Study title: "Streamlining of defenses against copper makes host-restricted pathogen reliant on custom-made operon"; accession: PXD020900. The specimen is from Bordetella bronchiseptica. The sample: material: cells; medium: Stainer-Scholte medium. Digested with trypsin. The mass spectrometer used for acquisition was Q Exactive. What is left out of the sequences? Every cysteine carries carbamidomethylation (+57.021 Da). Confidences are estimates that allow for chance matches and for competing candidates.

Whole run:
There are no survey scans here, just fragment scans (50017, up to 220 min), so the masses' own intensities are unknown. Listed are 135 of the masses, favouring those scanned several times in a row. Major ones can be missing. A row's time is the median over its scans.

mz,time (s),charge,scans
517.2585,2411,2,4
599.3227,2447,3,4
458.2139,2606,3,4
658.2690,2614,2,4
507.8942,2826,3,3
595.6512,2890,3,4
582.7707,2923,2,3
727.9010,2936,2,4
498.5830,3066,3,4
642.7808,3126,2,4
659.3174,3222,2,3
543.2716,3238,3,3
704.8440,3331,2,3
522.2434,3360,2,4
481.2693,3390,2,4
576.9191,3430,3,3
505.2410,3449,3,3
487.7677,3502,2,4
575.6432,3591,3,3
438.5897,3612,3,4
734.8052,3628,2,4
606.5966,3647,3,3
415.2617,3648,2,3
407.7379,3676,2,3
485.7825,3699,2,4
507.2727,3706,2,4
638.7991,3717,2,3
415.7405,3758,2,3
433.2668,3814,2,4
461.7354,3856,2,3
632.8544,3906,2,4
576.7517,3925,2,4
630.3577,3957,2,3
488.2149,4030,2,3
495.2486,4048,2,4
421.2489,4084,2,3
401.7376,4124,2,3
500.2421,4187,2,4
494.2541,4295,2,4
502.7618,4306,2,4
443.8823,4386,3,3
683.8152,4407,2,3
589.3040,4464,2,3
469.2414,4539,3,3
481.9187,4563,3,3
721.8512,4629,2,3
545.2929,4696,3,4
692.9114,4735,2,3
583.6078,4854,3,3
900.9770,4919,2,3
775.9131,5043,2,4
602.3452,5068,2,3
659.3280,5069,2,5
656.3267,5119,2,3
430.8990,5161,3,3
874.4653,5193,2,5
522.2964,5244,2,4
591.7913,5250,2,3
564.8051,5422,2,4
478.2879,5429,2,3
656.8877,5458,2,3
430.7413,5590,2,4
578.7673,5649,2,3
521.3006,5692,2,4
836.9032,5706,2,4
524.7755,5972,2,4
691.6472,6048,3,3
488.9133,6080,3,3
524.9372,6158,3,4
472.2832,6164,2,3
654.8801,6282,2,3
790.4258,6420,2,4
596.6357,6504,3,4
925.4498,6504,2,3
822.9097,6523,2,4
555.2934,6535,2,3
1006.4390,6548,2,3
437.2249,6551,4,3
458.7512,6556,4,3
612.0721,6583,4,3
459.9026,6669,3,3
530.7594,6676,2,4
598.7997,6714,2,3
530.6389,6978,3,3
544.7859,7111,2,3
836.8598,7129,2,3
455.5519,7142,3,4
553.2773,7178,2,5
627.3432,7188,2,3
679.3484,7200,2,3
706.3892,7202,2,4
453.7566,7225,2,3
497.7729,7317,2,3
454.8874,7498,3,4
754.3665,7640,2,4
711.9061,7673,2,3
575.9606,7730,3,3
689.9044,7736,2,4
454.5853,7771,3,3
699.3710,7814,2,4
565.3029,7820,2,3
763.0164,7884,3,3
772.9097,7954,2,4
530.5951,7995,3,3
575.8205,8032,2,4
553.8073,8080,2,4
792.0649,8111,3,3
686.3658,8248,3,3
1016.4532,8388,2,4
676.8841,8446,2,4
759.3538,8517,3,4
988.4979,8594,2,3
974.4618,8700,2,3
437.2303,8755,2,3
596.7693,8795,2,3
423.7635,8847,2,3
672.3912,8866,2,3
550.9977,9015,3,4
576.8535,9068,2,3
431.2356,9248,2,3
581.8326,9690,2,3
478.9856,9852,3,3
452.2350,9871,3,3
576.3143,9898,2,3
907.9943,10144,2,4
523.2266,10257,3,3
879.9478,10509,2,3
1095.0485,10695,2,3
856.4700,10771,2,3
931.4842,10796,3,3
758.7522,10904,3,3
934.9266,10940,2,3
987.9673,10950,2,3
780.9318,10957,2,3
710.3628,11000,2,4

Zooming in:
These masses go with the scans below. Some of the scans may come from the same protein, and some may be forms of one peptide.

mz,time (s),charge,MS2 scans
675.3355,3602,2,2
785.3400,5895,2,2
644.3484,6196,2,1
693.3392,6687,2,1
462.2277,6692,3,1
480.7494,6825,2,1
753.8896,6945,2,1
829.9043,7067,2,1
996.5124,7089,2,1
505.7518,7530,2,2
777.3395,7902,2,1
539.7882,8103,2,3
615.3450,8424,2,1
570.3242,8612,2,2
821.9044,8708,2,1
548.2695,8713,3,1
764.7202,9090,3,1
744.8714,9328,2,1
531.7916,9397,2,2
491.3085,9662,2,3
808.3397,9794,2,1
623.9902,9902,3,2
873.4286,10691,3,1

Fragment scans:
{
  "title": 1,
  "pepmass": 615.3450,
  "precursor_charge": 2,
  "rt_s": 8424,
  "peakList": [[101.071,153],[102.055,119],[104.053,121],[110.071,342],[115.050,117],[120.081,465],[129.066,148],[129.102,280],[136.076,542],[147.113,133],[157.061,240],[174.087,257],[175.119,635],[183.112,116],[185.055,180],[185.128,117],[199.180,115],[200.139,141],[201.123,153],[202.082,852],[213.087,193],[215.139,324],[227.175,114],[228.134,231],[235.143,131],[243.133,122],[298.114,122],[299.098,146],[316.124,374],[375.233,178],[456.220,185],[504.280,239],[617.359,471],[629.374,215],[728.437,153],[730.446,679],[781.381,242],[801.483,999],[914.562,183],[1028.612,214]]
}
Peptide: NSNLALIETVR [almost certain]
Labelled peaks: imm. E 102.055 | a2 174.087 | y1 175.119 | TV-H2O internal 183.112 | b2-NH3 185.055 | LA internal 185.128 | LI-CO internal 199.180 | NL-CO internal 200.139 | TV internal 201.123 | b2 202.082 | IE-CO internal 215.139 | LI internal 227.175 | NL internal 228.134 | IE internal 243.133 | b3-H2O 298.114 | b3-NH3 299.098 | b3 316.124 | y3 375.233 | y4 504.280 | y5 617.359 | y6 730.446 | y7 801.483 | y8 914.562 | y9 1028.612

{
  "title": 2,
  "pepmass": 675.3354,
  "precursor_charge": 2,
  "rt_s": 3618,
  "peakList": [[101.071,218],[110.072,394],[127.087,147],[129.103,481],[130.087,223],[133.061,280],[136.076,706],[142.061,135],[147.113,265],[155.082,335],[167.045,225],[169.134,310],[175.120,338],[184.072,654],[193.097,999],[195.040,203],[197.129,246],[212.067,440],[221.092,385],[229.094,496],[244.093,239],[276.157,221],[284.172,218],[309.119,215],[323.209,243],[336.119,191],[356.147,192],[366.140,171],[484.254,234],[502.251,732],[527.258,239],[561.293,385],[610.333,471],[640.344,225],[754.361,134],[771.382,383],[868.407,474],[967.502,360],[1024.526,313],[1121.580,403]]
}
Peptide: NNPGPVMIENHK [almost certain]
Labelled peaks: imm. H 110.072 | y1-H2O 129.103 | y1-NH3 130.087 | y1 147.113 | b2-NH3 212.067 | b2 229.094 | y2 284.172 | b3-NH3 309.119 | b4-NH3 366.140 | y8++ 484.254 | y4 527.258 | y10++ 561.293 | y5 640.344 | y6-NH3 754.361 | y6 771.382 | y8 967.502 | y9 1024.526 | y10 1121.580

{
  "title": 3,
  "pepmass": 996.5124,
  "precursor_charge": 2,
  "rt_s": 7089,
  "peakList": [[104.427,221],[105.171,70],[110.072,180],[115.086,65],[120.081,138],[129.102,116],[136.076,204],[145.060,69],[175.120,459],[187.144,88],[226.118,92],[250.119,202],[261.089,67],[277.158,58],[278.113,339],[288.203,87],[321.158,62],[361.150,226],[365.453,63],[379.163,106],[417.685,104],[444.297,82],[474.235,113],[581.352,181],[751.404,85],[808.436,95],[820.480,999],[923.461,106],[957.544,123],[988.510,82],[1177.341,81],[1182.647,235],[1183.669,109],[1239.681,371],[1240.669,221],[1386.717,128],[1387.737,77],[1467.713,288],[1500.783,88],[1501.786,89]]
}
Peptide: NYTLNFGPQHPAAHGVLR [almost certain]
Labelled peaks: imm. H 110.072 | imm. F 120.081 | imm. Y 136.076 | y1 175.120 | PQ internal 226.118 | a2 250.119 | b2-NH3 261.089 | b2 278.113 | y2 288.203 | b3-H2O 361.150 | b3 379.163 | y4 444.297 | b4-H2O 474.235 | y5 581.352 | y8 820.480 | y9 957.544 | y11 1182.647 | y12 1239.681 | y13 1386.717 | y14 1500.783 | y14 isotope 1501.786

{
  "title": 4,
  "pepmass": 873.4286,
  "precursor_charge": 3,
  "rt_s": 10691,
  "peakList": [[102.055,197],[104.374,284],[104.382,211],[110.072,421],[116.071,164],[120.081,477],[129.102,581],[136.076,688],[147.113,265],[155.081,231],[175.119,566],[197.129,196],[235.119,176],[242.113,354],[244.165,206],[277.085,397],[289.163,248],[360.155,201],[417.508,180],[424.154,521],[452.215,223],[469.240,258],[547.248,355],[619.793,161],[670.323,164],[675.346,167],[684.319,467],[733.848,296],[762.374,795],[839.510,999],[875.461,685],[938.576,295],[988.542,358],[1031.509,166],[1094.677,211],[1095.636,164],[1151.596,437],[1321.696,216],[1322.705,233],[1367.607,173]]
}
Peptide: unidentified

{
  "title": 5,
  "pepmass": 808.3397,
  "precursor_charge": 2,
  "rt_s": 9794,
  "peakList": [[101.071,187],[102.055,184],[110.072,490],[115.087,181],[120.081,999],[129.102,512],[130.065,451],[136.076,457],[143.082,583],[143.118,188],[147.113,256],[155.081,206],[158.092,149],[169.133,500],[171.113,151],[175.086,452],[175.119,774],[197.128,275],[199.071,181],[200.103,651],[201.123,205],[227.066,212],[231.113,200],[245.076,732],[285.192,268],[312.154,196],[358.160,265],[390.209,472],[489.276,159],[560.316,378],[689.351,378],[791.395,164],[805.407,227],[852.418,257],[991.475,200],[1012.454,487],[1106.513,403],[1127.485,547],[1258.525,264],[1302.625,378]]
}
Peptide: EDLMDCYEAVSGAR [almost certain]
Labelled peaks: a1 102.055 | imm. Y 136.076 | AV-CO internal 143.118 | y1-NH3 158.092 | AV internal 171.113 | y1 175.119 | b2-H2O 227.066 | b2 245.076 | b3 358.160 | y4 390.209 | y5 489.276 | y6 560.316 | y7 689.351 | y8 852.418 | y9 1012.454 | y10 1127.485 | y11 1258.525

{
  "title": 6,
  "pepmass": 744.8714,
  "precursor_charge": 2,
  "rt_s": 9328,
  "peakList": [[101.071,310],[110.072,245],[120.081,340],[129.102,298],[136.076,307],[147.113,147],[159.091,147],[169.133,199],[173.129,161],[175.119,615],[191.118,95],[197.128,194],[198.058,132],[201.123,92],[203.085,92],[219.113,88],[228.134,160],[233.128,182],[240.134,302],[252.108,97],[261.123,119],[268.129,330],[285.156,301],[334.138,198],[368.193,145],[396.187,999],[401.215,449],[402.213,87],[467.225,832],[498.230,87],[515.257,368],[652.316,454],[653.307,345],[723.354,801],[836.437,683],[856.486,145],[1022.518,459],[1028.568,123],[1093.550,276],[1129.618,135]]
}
Peptide: [-17.0265]-QGVQAWLAHNPER [almost certain]
Labelled peaks: imm. Q 101.071 | imm. H 110.072 | imm. W 159.091 | y1 175.119 | VQ internal 228.134 | a3 240.134 | HN internal 252.108 | b3 268.129 | GVQ internal 285.156 | a4 368.193 | b4 396.187 | y3 401.215 | b5 467.225 | y4-NH3 498.230 | y4 515.257 | y5 652.316 | b6 653.307 | y6 723.354 | y7 836.437 | y8 1022.518 | y9 1093.550

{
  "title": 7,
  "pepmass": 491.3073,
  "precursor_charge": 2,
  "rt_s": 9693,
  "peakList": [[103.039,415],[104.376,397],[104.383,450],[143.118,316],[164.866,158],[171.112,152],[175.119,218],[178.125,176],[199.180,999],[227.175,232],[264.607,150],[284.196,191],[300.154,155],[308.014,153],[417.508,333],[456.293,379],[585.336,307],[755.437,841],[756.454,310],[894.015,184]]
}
Peptide: LLGIEAPLR [almost certain]
Labelled peaks: LG-CO internal 143.118 | LG internal 171.112 | y1 175.119 | a2 199.180 | b2 227.175 | b3 284.196 | GIE internal 300.154 | y4 456.293 | y5 585.336 | y7 755.437

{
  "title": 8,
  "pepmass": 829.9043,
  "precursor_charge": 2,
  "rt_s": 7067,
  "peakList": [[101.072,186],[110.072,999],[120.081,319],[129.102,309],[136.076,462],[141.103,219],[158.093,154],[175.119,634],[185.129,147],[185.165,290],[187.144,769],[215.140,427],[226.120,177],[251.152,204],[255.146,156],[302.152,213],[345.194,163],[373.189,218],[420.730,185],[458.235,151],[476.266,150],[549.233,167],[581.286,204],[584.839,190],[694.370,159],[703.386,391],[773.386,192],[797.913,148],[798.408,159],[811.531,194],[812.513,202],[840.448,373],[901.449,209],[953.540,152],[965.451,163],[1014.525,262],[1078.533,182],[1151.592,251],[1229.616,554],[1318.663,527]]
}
Peptide: APGFAHLQSLDEM[+15.9949]AR [highly likely]
Labelled peaks: imm. Q 101.072 | imm. H 110.072 | imm. F 120.081 | a2 141.103 | y1-NH3 158.093 | y1 175.119 | b3 226.120 | PGF internal 302.152 | a4 345.194 | b4 373.189 | y4-CH4SO 458.235 | b6 581.286 | b7 694.370 | y7-CH4SO 773.386 | y9-CH4SO 1014.525 | y9 1078.533 | y10-CH4SO 1151.592

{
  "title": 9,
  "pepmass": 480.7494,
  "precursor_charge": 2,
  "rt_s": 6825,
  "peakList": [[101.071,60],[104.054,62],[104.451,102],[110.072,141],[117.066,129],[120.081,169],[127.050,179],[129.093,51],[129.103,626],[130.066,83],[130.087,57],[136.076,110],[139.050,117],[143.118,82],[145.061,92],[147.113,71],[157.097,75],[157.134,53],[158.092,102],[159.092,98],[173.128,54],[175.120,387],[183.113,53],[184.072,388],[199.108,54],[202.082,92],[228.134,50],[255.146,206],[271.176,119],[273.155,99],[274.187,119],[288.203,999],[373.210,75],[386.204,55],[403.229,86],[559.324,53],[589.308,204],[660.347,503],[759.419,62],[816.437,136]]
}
Peptide: GSGVAWDLR [almost certain]
Labelled peaks: a2 117.066 | b2-H2O 127.050 | GV-CO internal 129.103 | b2 145.061 | GV internal 157.097 | y1-NH3 158.092 | imm. W 159.092 | y1 175.120 | b3-H2O 184.072 | b3 202.082 | GVA internal 228.134 | y2-NH3 271.176 | y2 288.203 | y3-NH3 386.204 | y3 403.229 | y4 589.308 | y5 660.347 | y6 759.419 | y7 816.437

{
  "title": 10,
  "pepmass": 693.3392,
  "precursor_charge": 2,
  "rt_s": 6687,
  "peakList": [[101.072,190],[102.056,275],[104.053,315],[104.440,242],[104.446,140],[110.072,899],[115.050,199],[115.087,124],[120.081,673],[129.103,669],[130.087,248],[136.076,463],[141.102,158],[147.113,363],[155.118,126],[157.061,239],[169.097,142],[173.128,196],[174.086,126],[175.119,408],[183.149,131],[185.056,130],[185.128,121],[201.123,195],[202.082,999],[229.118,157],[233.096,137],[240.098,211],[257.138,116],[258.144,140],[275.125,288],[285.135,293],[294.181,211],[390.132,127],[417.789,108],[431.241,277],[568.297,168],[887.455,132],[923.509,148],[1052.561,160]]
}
Peptide: SNMEELIHHFK isolated at M+1 [almost certain]
Labelled peaks: imm. E 102.056 | imm. M 104.053 | imm. H 110.072 | imm. F 120.081 | y1-H2O 129.103 | y1-NH3 130.087 | y1 147.113 | a2 174.086 | b2-NH3 185.056 | b2 202.082 | HF-CO internal 257.138 | HH internal 275.125 | HF internal 285.135 | y2 294.181 | MEE internal 390.132 | y3 431.241 | y4 568.297 | y7 923.509 | y8 1052.561

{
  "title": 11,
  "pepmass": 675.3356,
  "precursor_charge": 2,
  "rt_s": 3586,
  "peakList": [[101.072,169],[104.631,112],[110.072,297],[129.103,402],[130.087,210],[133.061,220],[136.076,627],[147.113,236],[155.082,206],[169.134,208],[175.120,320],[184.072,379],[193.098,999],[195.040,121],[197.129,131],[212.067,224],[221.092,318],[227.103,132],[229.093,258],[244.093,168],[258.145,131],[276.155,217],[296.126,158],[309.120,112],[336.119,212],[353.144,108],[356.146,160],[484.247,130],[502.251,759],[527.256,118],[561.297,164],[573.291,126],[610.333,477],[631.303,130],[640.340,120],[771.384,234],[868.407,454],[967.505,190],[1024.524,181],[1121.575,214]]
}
The same precursor as scan 2. Recurring here: scan 2's y4, y5, y6, y8, y8++, y9, y10 and y10++.
Peptide: NNPGPVMIENHK [almost certain]
Labelled peaks: imm. H 110.072 | y1-H2O 129.103 | y1-NH3 130.087 | y1 147.113 | b2-NH3 212.067 | b2 229.093 | b3-NH3 309.120 | y8++ 484.247 | y4 527.256 | y10++ 561.297 | y5 640.340 | y6 771.384 | y8 967.505 | y9 1024.524 | y10 1121.575

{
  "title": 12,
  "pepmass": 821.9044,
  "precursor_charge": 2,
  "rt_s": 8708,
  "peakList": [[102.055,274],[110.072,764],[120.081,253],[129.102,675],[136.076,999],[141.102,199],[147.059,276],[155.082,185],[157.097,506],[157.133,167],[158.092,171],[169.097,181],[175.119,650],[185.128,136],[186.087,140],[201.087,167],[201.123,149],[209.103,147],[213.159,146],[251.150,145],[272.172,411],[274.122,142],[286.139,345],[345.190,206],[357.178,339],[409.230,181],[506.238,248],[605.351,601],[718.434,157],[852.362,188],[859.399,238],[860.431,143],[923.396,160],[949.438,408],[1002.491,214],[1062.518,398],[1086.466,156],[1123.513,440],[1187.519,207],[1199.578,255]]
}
Peptide: APGFAHLQSLDEMAR [highly likely]
Labelled peaks: imm. E 102.055 | imm. H 110.072 | imm. F 120.081 | a2 141.102 | y1-NH3 158.092 | b2 169.097 | y1 175.119 | y4 506.238 | y8 949.438 | y9 1062.518 | y10 1199.578

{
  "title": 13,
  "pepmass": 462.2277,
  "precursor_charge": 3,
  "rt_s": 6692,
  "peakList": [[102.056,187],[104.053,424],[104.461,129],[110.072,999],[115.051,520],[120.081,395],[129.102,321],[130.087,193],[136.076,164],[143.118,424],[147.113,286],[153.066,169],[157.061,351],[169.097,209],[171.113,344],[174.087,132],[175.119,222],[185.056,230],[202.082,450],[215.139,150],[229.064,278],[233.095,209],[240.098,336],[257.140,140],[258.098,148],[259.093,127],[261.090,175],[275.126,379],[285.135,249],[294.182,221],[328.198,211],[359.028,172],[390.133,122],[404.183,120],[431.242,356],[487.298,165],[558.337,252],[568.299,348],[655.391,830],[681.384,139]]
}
Peptide: SNMEELIHHFK [almost certain]
Labelled peaks: imm. E 102.056 | imm. M 104.053 | imm. H 110.072 | imm. F 120.081 | y1-H2O 129.102 | y1-NH3 130.087 | y1 147.113 | a2 174.087 | b2-NH3 185.056 | b2 202.082 | y2 294.182 | MEE internal 390.133 | y3 431.242 | y4 568.299 | y5 681.384

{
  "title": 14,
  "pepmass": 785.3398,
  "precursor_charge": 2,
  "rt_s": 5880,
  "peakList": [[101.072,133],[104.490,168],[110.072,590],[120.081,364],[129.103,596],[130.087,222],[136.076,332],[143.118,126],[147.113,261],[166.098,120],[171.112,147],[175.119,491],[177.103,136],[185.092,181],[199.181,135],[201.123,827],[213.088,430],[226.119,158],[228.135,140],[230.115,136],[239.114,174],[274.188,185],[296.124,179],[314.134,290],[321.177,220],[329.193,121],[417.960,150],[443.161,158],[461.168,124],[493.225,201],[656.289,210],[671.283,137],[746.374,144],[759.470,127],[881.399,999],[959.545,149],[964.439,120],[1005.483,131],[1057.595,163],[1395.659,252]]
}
Peptide: DLPDTM[+15.9949]PQYGDSSK [highly likely]
Labelled peaks: imm. Q 101.072 | y1-H2O 129.103 | y1-NH3 130.087 | imm. Y 136.076 | y1 147.113 | a2 201.123 | PDT-H2O internal 296.124 | PDT internal 314.134 | y3 321.177 | PDTM[+15.9949] internal 461.168 | y5 493.225 | y6 656.289 | y12++ 671.283 | y8 881.399 | y9-CH4SO 964.439

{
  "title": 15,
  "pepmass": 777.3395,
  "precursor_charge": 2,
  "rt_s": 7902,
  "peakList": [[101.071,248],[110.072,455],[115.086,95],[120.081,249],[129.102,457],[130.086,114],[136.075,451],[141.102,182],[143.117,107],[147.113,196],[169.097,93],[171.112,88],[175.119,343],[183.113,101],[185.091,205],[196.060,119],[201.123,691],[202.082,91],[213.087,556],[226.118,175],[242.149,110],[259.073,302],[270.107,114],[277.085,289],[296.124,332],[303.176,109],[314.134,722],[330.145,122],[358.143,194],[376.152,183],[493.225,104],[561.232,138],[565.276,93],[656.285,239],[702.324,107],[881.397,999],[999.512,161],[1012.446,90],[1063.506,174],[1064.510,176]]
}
Against scan 14, this peptide measures about 16.00 Da lighter. The peaks in common include that scan's y1, y5, y6 and y8.
Peptide: DLPDTMPQYGDSSK [highly likely]
Labelled peaks: imm. Q 101.071 | y1-H2O 129.102 | y1-NH3 130.086 | imm. Y 136.075 | y1 147.113 | a2 201.123 | PDT-H2O internal 296.124 | PDT internal 314.134 | TMP internal 330.145 | y5 493.225 | PQYGD internal 561.232 | y6 656.285 | y8 881.397 | y9 1012.446

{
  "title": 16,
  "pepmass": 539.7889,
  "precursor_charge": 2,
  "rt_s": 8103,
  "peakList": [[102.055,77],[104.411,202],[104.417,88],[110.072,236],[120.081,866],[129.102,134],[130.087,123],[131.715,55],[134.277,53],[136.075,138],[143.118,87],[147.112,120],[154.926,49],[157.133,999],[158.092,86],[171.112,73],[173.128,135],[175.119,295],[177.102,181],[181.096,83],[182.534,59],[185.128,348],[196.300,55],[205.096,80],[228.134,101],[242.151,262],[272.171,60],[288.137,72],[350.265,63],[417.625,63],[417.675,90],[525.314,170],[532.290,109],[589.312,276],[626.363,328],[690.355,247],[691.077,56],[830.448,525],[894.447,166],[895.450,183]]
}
Peptide: ALGFTGPM[+15.9949]LR [almost certain]
Labelled peaks: imm. F 120.081 | LG-CO internal 143.118 | a2 157.133 | y1-NH3 158.092 | LG internal 171.112 | y1 175.119 | GF-CO internal 177.102 | b2 185.128 | GF internal 205.096 | b3 242.151 | y5-CH4SO 525.314 | y4 532.290 | y5 589.312 | y6-CH4SO 626.363 | y6 690.355 | y8-CH4SO 830.448 | y8 894.447 | y8 isotope 895.450

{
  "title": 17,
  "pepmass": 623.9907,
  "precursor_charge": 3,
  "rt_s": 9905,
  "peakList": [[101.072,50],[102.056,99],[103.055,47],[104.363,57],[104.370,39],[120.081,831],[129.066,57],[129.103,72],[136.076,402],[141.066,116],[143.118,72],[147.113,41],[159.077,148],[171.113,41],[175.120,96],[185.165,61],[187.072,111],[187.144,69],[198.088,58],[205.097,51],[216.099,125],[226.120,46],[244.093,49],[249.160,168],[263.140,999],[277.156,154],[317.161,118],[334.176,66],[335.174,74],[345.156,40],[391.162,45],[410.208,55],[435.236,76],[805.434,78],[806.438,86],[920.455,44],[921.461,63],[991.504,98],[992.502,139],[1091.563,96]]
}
Peptide: GEFGIYLVADGANKPYR [highly likely]
Labelled peaks: imm. E 102.056 | imm. F 120.081 | imm. Y 136.076 | a2 159.077 | y1 175.120 | b2 187.072 | ADG internal 244.093 | GIY internal 334.176 | b4 391.162 | y3 435.236 | y7 805.434 | y8 920.455 | y9 991.504

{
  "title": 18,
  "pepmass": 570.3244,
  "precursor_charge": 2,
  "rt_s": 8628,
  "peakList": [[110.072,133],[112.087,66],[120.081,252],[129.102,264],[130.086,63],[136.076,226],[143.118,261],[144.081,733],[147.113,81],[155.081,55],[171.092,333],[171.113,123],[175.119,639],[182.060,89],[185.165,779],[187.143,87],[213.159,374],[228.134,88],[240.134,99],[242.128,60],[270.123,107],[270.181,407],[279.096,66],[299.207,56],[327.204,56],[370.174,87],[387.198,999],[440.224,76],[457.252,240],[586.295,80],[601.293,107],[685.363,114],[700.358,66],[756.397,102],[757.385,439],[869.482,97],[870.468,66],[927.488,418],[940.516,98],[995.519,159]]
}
Peptide: LVGIGVVDPDR [almost certain]
Labelled peaks: imm. R-NH3 112.087 | GI-CO internal 143.118 | GI internal 171.113 | y1 175.119 | a2 185.165 | b2 213.159 | GIG internal 228.134 | b3 270.181 | VGIG internal 327.204 | y3-NH3 370.174 | y3 387.198 | y5 601.293 | y6 700.358 | y7 757.385 | y8 870.468 | y9 927.488

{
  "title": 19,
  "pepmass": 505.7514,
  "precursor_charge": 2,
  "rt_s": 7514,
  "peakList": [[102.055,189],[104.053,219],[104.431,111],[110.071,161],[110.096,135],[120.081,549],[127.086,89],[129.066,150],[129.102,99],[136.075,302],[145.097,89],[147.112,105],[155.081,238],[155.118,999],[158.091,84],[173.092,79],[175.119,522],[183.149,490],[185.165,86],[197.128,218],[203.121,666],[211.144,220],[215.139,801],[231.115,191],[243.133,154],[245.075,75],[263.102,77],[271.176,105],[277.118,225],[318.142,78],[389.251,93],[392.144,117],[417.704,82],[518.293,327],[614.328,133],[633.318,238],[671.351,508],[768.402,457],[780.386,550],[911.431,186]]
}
Peptide: VMFDEITR [almost certain]
Labelled peaks: imm. E 102.055 | imm. M 104.053 | imm. F 120.081 | y1-NH3 158.091 | y1 175.119 | a2 203.121 | b2 231.115 | y3 389.251 | FDE internal 392.144 | y4 518.293 | y5 633.318 | y6 780.386 | y7 911.431

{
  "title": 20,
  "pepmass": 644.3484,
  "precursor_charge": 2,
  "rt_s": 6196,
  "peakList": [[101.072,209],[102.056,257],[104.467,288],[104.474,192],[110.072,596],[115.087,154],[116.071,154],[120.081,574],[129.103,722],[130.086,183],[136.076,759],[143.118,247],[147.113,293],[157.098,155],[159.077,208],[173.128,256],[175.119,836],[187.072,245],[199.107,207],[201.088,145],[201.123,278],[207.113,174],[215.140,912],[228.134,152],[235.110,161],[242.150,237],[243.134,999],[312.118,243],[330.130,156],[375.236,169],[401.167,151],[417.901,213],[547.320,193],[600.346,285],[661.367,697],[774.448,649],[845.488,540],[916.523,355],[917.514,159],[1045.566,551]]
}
Peptide: LEEAALNATTVR [almost certain]
Labelled peaks: imm. E 102.056 | TV-CO internal 173.128 | y1 175.119 | EA internal 201.088 | TV internal 201.123 | a2 215.140 | LN internal 228.134 | b2 243.134 | EEA-H2O internal 312.118 | EEA internal 330.130 | y3 375.236 | EEAA internal 401.167 | y5 547.320 | y6 661.367 | y7 774.448 | y8 845.488 | y9 916.523 | y10 1045.566

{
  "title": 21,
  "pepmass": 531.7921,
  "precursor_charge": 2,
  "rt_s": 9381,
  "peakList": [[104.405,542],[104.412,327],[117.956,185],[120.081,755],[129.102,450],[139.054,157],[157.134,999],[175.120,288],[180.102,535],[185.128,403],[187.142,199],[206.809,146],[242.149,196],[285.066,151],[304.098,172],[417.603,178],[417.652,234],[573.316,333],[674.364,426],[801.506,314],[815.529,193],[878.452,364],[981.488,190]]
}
Against scan 16, the neutral mass is about 15.99 Da lighter. The peaks in common include scan 16's b2, b3 and y1. Moved by the same mass: that scan's y5 to 573.316, y6 to 674.364, y8 to 878.452.
Peptide: ALGFTGPMLR [almost certain]
Labelled peaks: imm. F 120.081 | a2 157.134 | y1 175.120 | b2 185.128 | b3 242.149 | y5 573.316 | y6 674.364 | y8 878.452

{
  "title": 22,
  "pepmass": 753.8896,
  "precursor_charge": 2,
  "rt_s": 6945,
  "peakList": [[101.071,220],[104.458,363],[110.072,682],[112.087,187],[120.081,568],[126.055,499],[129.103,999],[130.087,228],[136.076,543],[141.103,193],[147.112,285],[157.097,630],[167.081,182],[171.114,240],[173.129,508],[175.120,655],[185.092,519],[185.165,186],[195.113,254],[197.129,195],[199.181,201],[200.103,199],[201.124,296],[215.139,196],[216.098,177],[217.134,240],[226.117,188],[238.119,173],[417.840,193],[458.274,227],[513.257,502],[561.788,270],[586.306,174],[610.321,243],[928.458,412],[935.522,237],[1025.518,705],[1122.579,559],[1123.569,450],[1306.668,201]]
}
Peptide: TVSPPPPSSAPAGWR [almost certain]
Labelled peaks: imm. R-NH3 112.087 | a2 173.129 | y1 175.120 | b2 201.124 | PAG internal 226.117 | y10++ 513.257 | y11++ 561.788 | y5 586.306 | y12++ 610.321 | y9 928.458 | y10 1025.518 | y11 1122.579 | y13 1306.668

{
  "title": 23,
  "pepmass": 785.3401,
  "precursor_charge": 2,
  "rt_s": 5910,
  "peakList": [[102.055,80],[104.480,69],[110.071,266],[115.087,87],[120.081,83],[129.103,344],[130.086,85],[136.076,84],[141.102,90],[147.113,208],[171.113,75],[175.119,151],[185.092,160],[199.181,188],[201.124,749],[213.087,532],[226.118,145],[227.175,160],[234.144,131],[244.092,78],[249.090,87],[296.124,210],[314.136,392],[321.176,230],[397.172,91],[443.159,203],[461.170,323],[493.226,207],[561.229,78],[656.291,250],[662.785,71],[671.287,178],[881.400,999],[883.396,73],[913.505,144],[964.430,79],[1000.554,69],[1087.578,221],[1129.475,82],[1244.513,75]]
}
The same precursor as scan 14. The peaks in common include scan 14's y1, y3, y5, y6, y8 and y12++.
Peptide: DLPDTM[+15.9949]PQYGDSSK [almost certain]
Labelled peaks: y1-H2O 129.103 | y1-NH3 130.086 | imm. Y 136.076 | y1 147.113 | PD-CO internal 185.092 | a2 201.124 | PD internal 213.087 | PQ internal 226.118 | y2 234.144 | TM[+15.9949] internal 249.090 | PDT-H2O internal 296.124 | PDT internal 314.136 | y3 321.176 | PDTM[+15.9949] internal 461.170 | y5 493.226 | PQYGD internal 561.229 | y6 656.291 | y12++ 671.287 | y8 881.400 | y10 1129.475 | y11 1244.513

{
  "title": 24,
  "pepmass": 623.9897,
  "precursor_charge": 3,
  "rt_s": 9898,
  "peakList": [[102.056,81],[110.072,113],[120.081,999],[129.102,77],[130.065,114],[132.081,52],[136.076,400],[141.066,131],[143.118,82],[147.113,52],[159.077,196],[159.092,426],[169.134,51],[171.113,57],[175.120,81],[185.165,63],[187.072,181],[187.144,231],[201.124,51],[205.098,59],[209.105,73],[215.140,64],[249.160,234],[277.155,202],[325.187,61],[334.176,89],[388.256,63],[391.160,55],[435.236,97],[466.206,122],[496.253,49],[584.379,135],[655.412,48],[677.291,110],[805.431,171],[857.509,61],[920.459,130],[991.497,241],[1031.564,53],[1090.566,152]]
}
The same precursor as scan 17 and at about the same time. Recurring here: scan 17's b2, b4, y1, y3, y7, y8 and y9.
Peptide: GEFGIYLVADGANKPYR [almost certain]
Labelled peaks: imm. E 102.056 | imm. F 120.081 | imm. Y 136.076 | GI-CO internal 143.118 | a2 159.077 | GI internal 171.113 | y1 175.120 | b2 187.072 | FG internal 205.098 | IY-CO internal 249.160 | IY internal 277.155 | GIY internal 334.176 | b4 391.160 | y3 435.236 | y9++ 496.253 | y7 805.431 | y8 920.459 | y9 991.497 | y10 1090.566

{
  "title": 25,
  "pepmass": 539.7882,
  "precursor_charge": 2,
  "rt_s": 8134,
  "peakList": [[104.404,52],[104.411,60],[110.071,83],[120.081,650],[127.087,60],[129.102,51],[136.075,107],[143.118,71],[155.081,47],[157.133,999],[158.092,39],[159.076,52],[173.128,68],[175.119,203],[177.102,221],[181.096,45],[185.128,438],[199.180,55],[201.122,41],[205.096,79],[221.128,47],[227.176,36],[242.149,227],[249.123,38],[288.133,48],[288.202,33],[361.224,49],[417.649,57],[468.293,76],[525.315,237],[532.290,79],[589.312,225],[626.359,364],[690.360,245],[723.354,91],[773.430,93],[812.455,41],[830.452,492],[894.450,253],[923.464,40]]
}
The same precursor as scan 16. Recurring here: that scan's b2, b3, y1, y4, y5, y6 and y8.
Peptide: ALGFTGPM[+15.9949]LR [almost certain]
Labelled peaks: imm. F 120.081 | GP-CO internal 127.087 | GP internal 155.081 | a2 157.133 | y1-NH3 158.092 | TG internal 159.076 | y1 175.119 | GF-CO internal 177.102 | b2 185.128 | GF internal 205.096 | FT-CO internal 221.128 | b3 242.149 | FT internal 249.123 | y2 288.202 | y4-CH4SO 468.293 | y5-CH4SO 525.315 | y4 532.290 | y5 589.312 | y6-CH4SO 626.359 | y6 690.360 | y7-CH4SO 773.430 | y8-CH4SO 830.452 | y8 894.450

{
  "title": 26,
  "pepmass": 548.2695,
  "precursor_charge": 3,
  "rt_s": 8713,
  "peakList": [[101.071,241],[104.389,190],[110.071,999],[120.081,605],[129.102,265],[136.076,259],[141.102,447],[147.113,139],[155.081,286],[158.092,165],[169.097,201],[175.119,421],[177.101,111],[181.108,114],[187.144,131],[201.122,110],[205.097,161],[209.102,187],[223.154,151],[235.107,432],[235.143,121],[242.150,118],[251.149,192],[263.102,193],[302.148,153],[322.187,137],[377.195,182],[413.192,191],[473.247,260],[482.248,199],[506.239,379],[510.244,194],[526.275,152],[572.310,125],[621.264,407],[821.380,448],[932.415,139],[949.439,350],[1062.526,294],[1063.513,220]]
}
Same neutral mass as scan 12, in a different charge state and at about the same time. Shared peaks include scan 12's b2, y1, y4, y8 and y9.
Peptide: APGFAHLQSLDEMAR [almost certain]
Labelled peaks: imm. Q 101.071 | imm. H 110.071 | imm. F 120.081 | a2 141.102 | PG internal 155.081 | y1-NH3 158.092 | b2 169.097 | y1 175.119 | GF-CO internal 177.101 | AH-CO internal 181.108 | SL internal 201.122 | GF internal 205.097 | AH internal 209.102 | HL-CO internal 223.154 | LQ internal 242.150 | HL internal 251.149 | PGF internal 302.148 | AHL internal 322.187 | y3 377.195 | GFAH internal 413.192 | y4 506.239 | PGFAH internal 510.244 | y5 621.264 | y7 821.380 | y8-NH3 932.415 | y8 949.439 | y9 1062.526

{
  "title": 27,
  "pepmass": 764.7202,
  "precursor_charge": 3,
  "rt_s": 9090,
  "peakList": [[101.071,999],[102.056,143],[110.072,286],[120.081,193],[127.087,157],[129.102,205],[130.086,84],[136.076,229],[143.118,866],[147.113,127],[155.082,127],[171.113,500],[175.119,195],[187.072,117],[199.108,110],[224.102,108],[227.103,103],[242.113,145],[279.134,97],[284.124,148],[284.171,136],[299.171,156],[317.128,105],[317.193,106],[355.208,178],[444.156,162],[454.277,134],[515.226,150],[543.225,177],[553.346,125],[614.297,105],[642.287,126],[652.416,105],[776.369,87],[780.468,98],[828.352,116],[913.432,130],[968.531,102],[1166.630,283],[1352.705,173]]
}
Peptide: GIQPEGCVVGEPTGMQVVVAHK [almost certain]
Labelled peaks: imm. Q 101.071 | imm. E 102.056 | imm. H 110.072 | y1-H2O 129.102 | y1-NH3 130.086 | a2 143.118 | y1 147.113 | b2 171.113 | EG internal 187.072 | PT internal 199.108 | PE internal 227.103 | PEG internal 284.124 | y2 284.171 | b3 299.171 | GCV internal 317.128 | y3 355.208 | PEGC internal 444.156 | y4 454.277 | PTGMQ internal 515.226 | PEGCV internal 543.225 | y5 553.346 | PTGMQV internal 614.297 | PEGCVV internal 642.287 | y6 652.416 | y7 780.468 | y9 968.531 | y11 1166.630 | y13 1352.705

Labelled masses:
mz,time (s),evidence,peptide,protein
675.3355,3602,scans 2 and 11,NNPGPVMIENHK,nuoD
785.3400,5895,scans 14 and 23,DLPDTM[+15.9949]PQYGDSSK,nuoD
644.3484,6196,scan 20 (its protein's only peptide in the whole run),LEEAALNATTVR,FR47-like protein (A0ABR4RGB1) (rests on one peptide)
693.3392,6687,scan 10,SNMEELIHHFK isolated at M+1,nuoD
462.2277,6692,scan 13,SNMEELIHHFK,nuoD
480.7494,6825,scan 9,GSGVAWDLR,nuoD
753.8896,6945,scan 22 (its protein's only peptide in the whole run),TVSPPPPSSAPAGWR,"Sensor histidine kinase inhibitor, KipI family (A0ABR4RI10) (rests on one peptide)"
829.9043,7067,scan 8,APGFAHLQSLDEM[+15.9949]AR,nuoD
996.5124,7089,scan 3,NYTLNFGPQHPAAHGVLR,nuoD
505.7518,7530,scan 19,VMFDEITR,nuoD
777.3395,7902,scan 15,DLPDTMPQYGDSSK,nuoD
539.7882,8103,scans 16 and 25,ALGFTGPM[+15.9949]LR,nuoD
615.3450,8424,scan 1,NSNLALIETVR,Acetylornithine deacetylase ArgE (A0ABR4RJ31)
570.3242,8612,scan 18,LVGIGVVDPDR,nuoD
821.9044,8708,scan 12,APGFAHLQSLDEMAR,nuoD
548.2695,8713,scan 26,APGFAHLQSLDEMAR,nuoD
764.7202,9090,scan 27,GIQPEGCVVGEPTGMQVVVAHK,Acetylornithine deacetylase ArgE (A0ABR4RJ31)
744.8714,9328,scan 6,[-17.0265]-QGVQAWLAHNPER,Acetylornithine deacetylase ArgE (A0ABR4RJ31)
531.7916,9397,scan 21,ALGFTGPMLR,nuoD
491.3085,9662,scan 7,LLGIEAPLR,nuoD
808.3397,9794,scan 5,EDLMDCYEAVSGAR,nuoD
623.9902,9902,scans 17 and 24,GEFGIYLVADGANKPYR,nuoD
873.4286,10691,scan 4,unlabelled,-

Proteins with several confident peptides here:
- Scans 1, 6 and 27: 3 peptides of Acetylornithine deacetylase ArgE (argE_1, A0ABR4RJ31). These scans cover residues 19-29, 35-47 and 154-175 of its 383 residues.
- Scans 2, 3, 5, 7, 8, 9, 10, 11, 12, 13, 14, 15, 16, 17, 18, 19, 21, 23, 24, 25 and 26: 12 peptides of NADH-quinone oxidoreductase subunit D (nuoD, Q7WCU2). These scans cover residues 6-23, 85-93, 99-106, 135-148, 162-175, 225-235, 238-256, 306-317, 328-338, 360-376 and 381-395 of its 418 residues.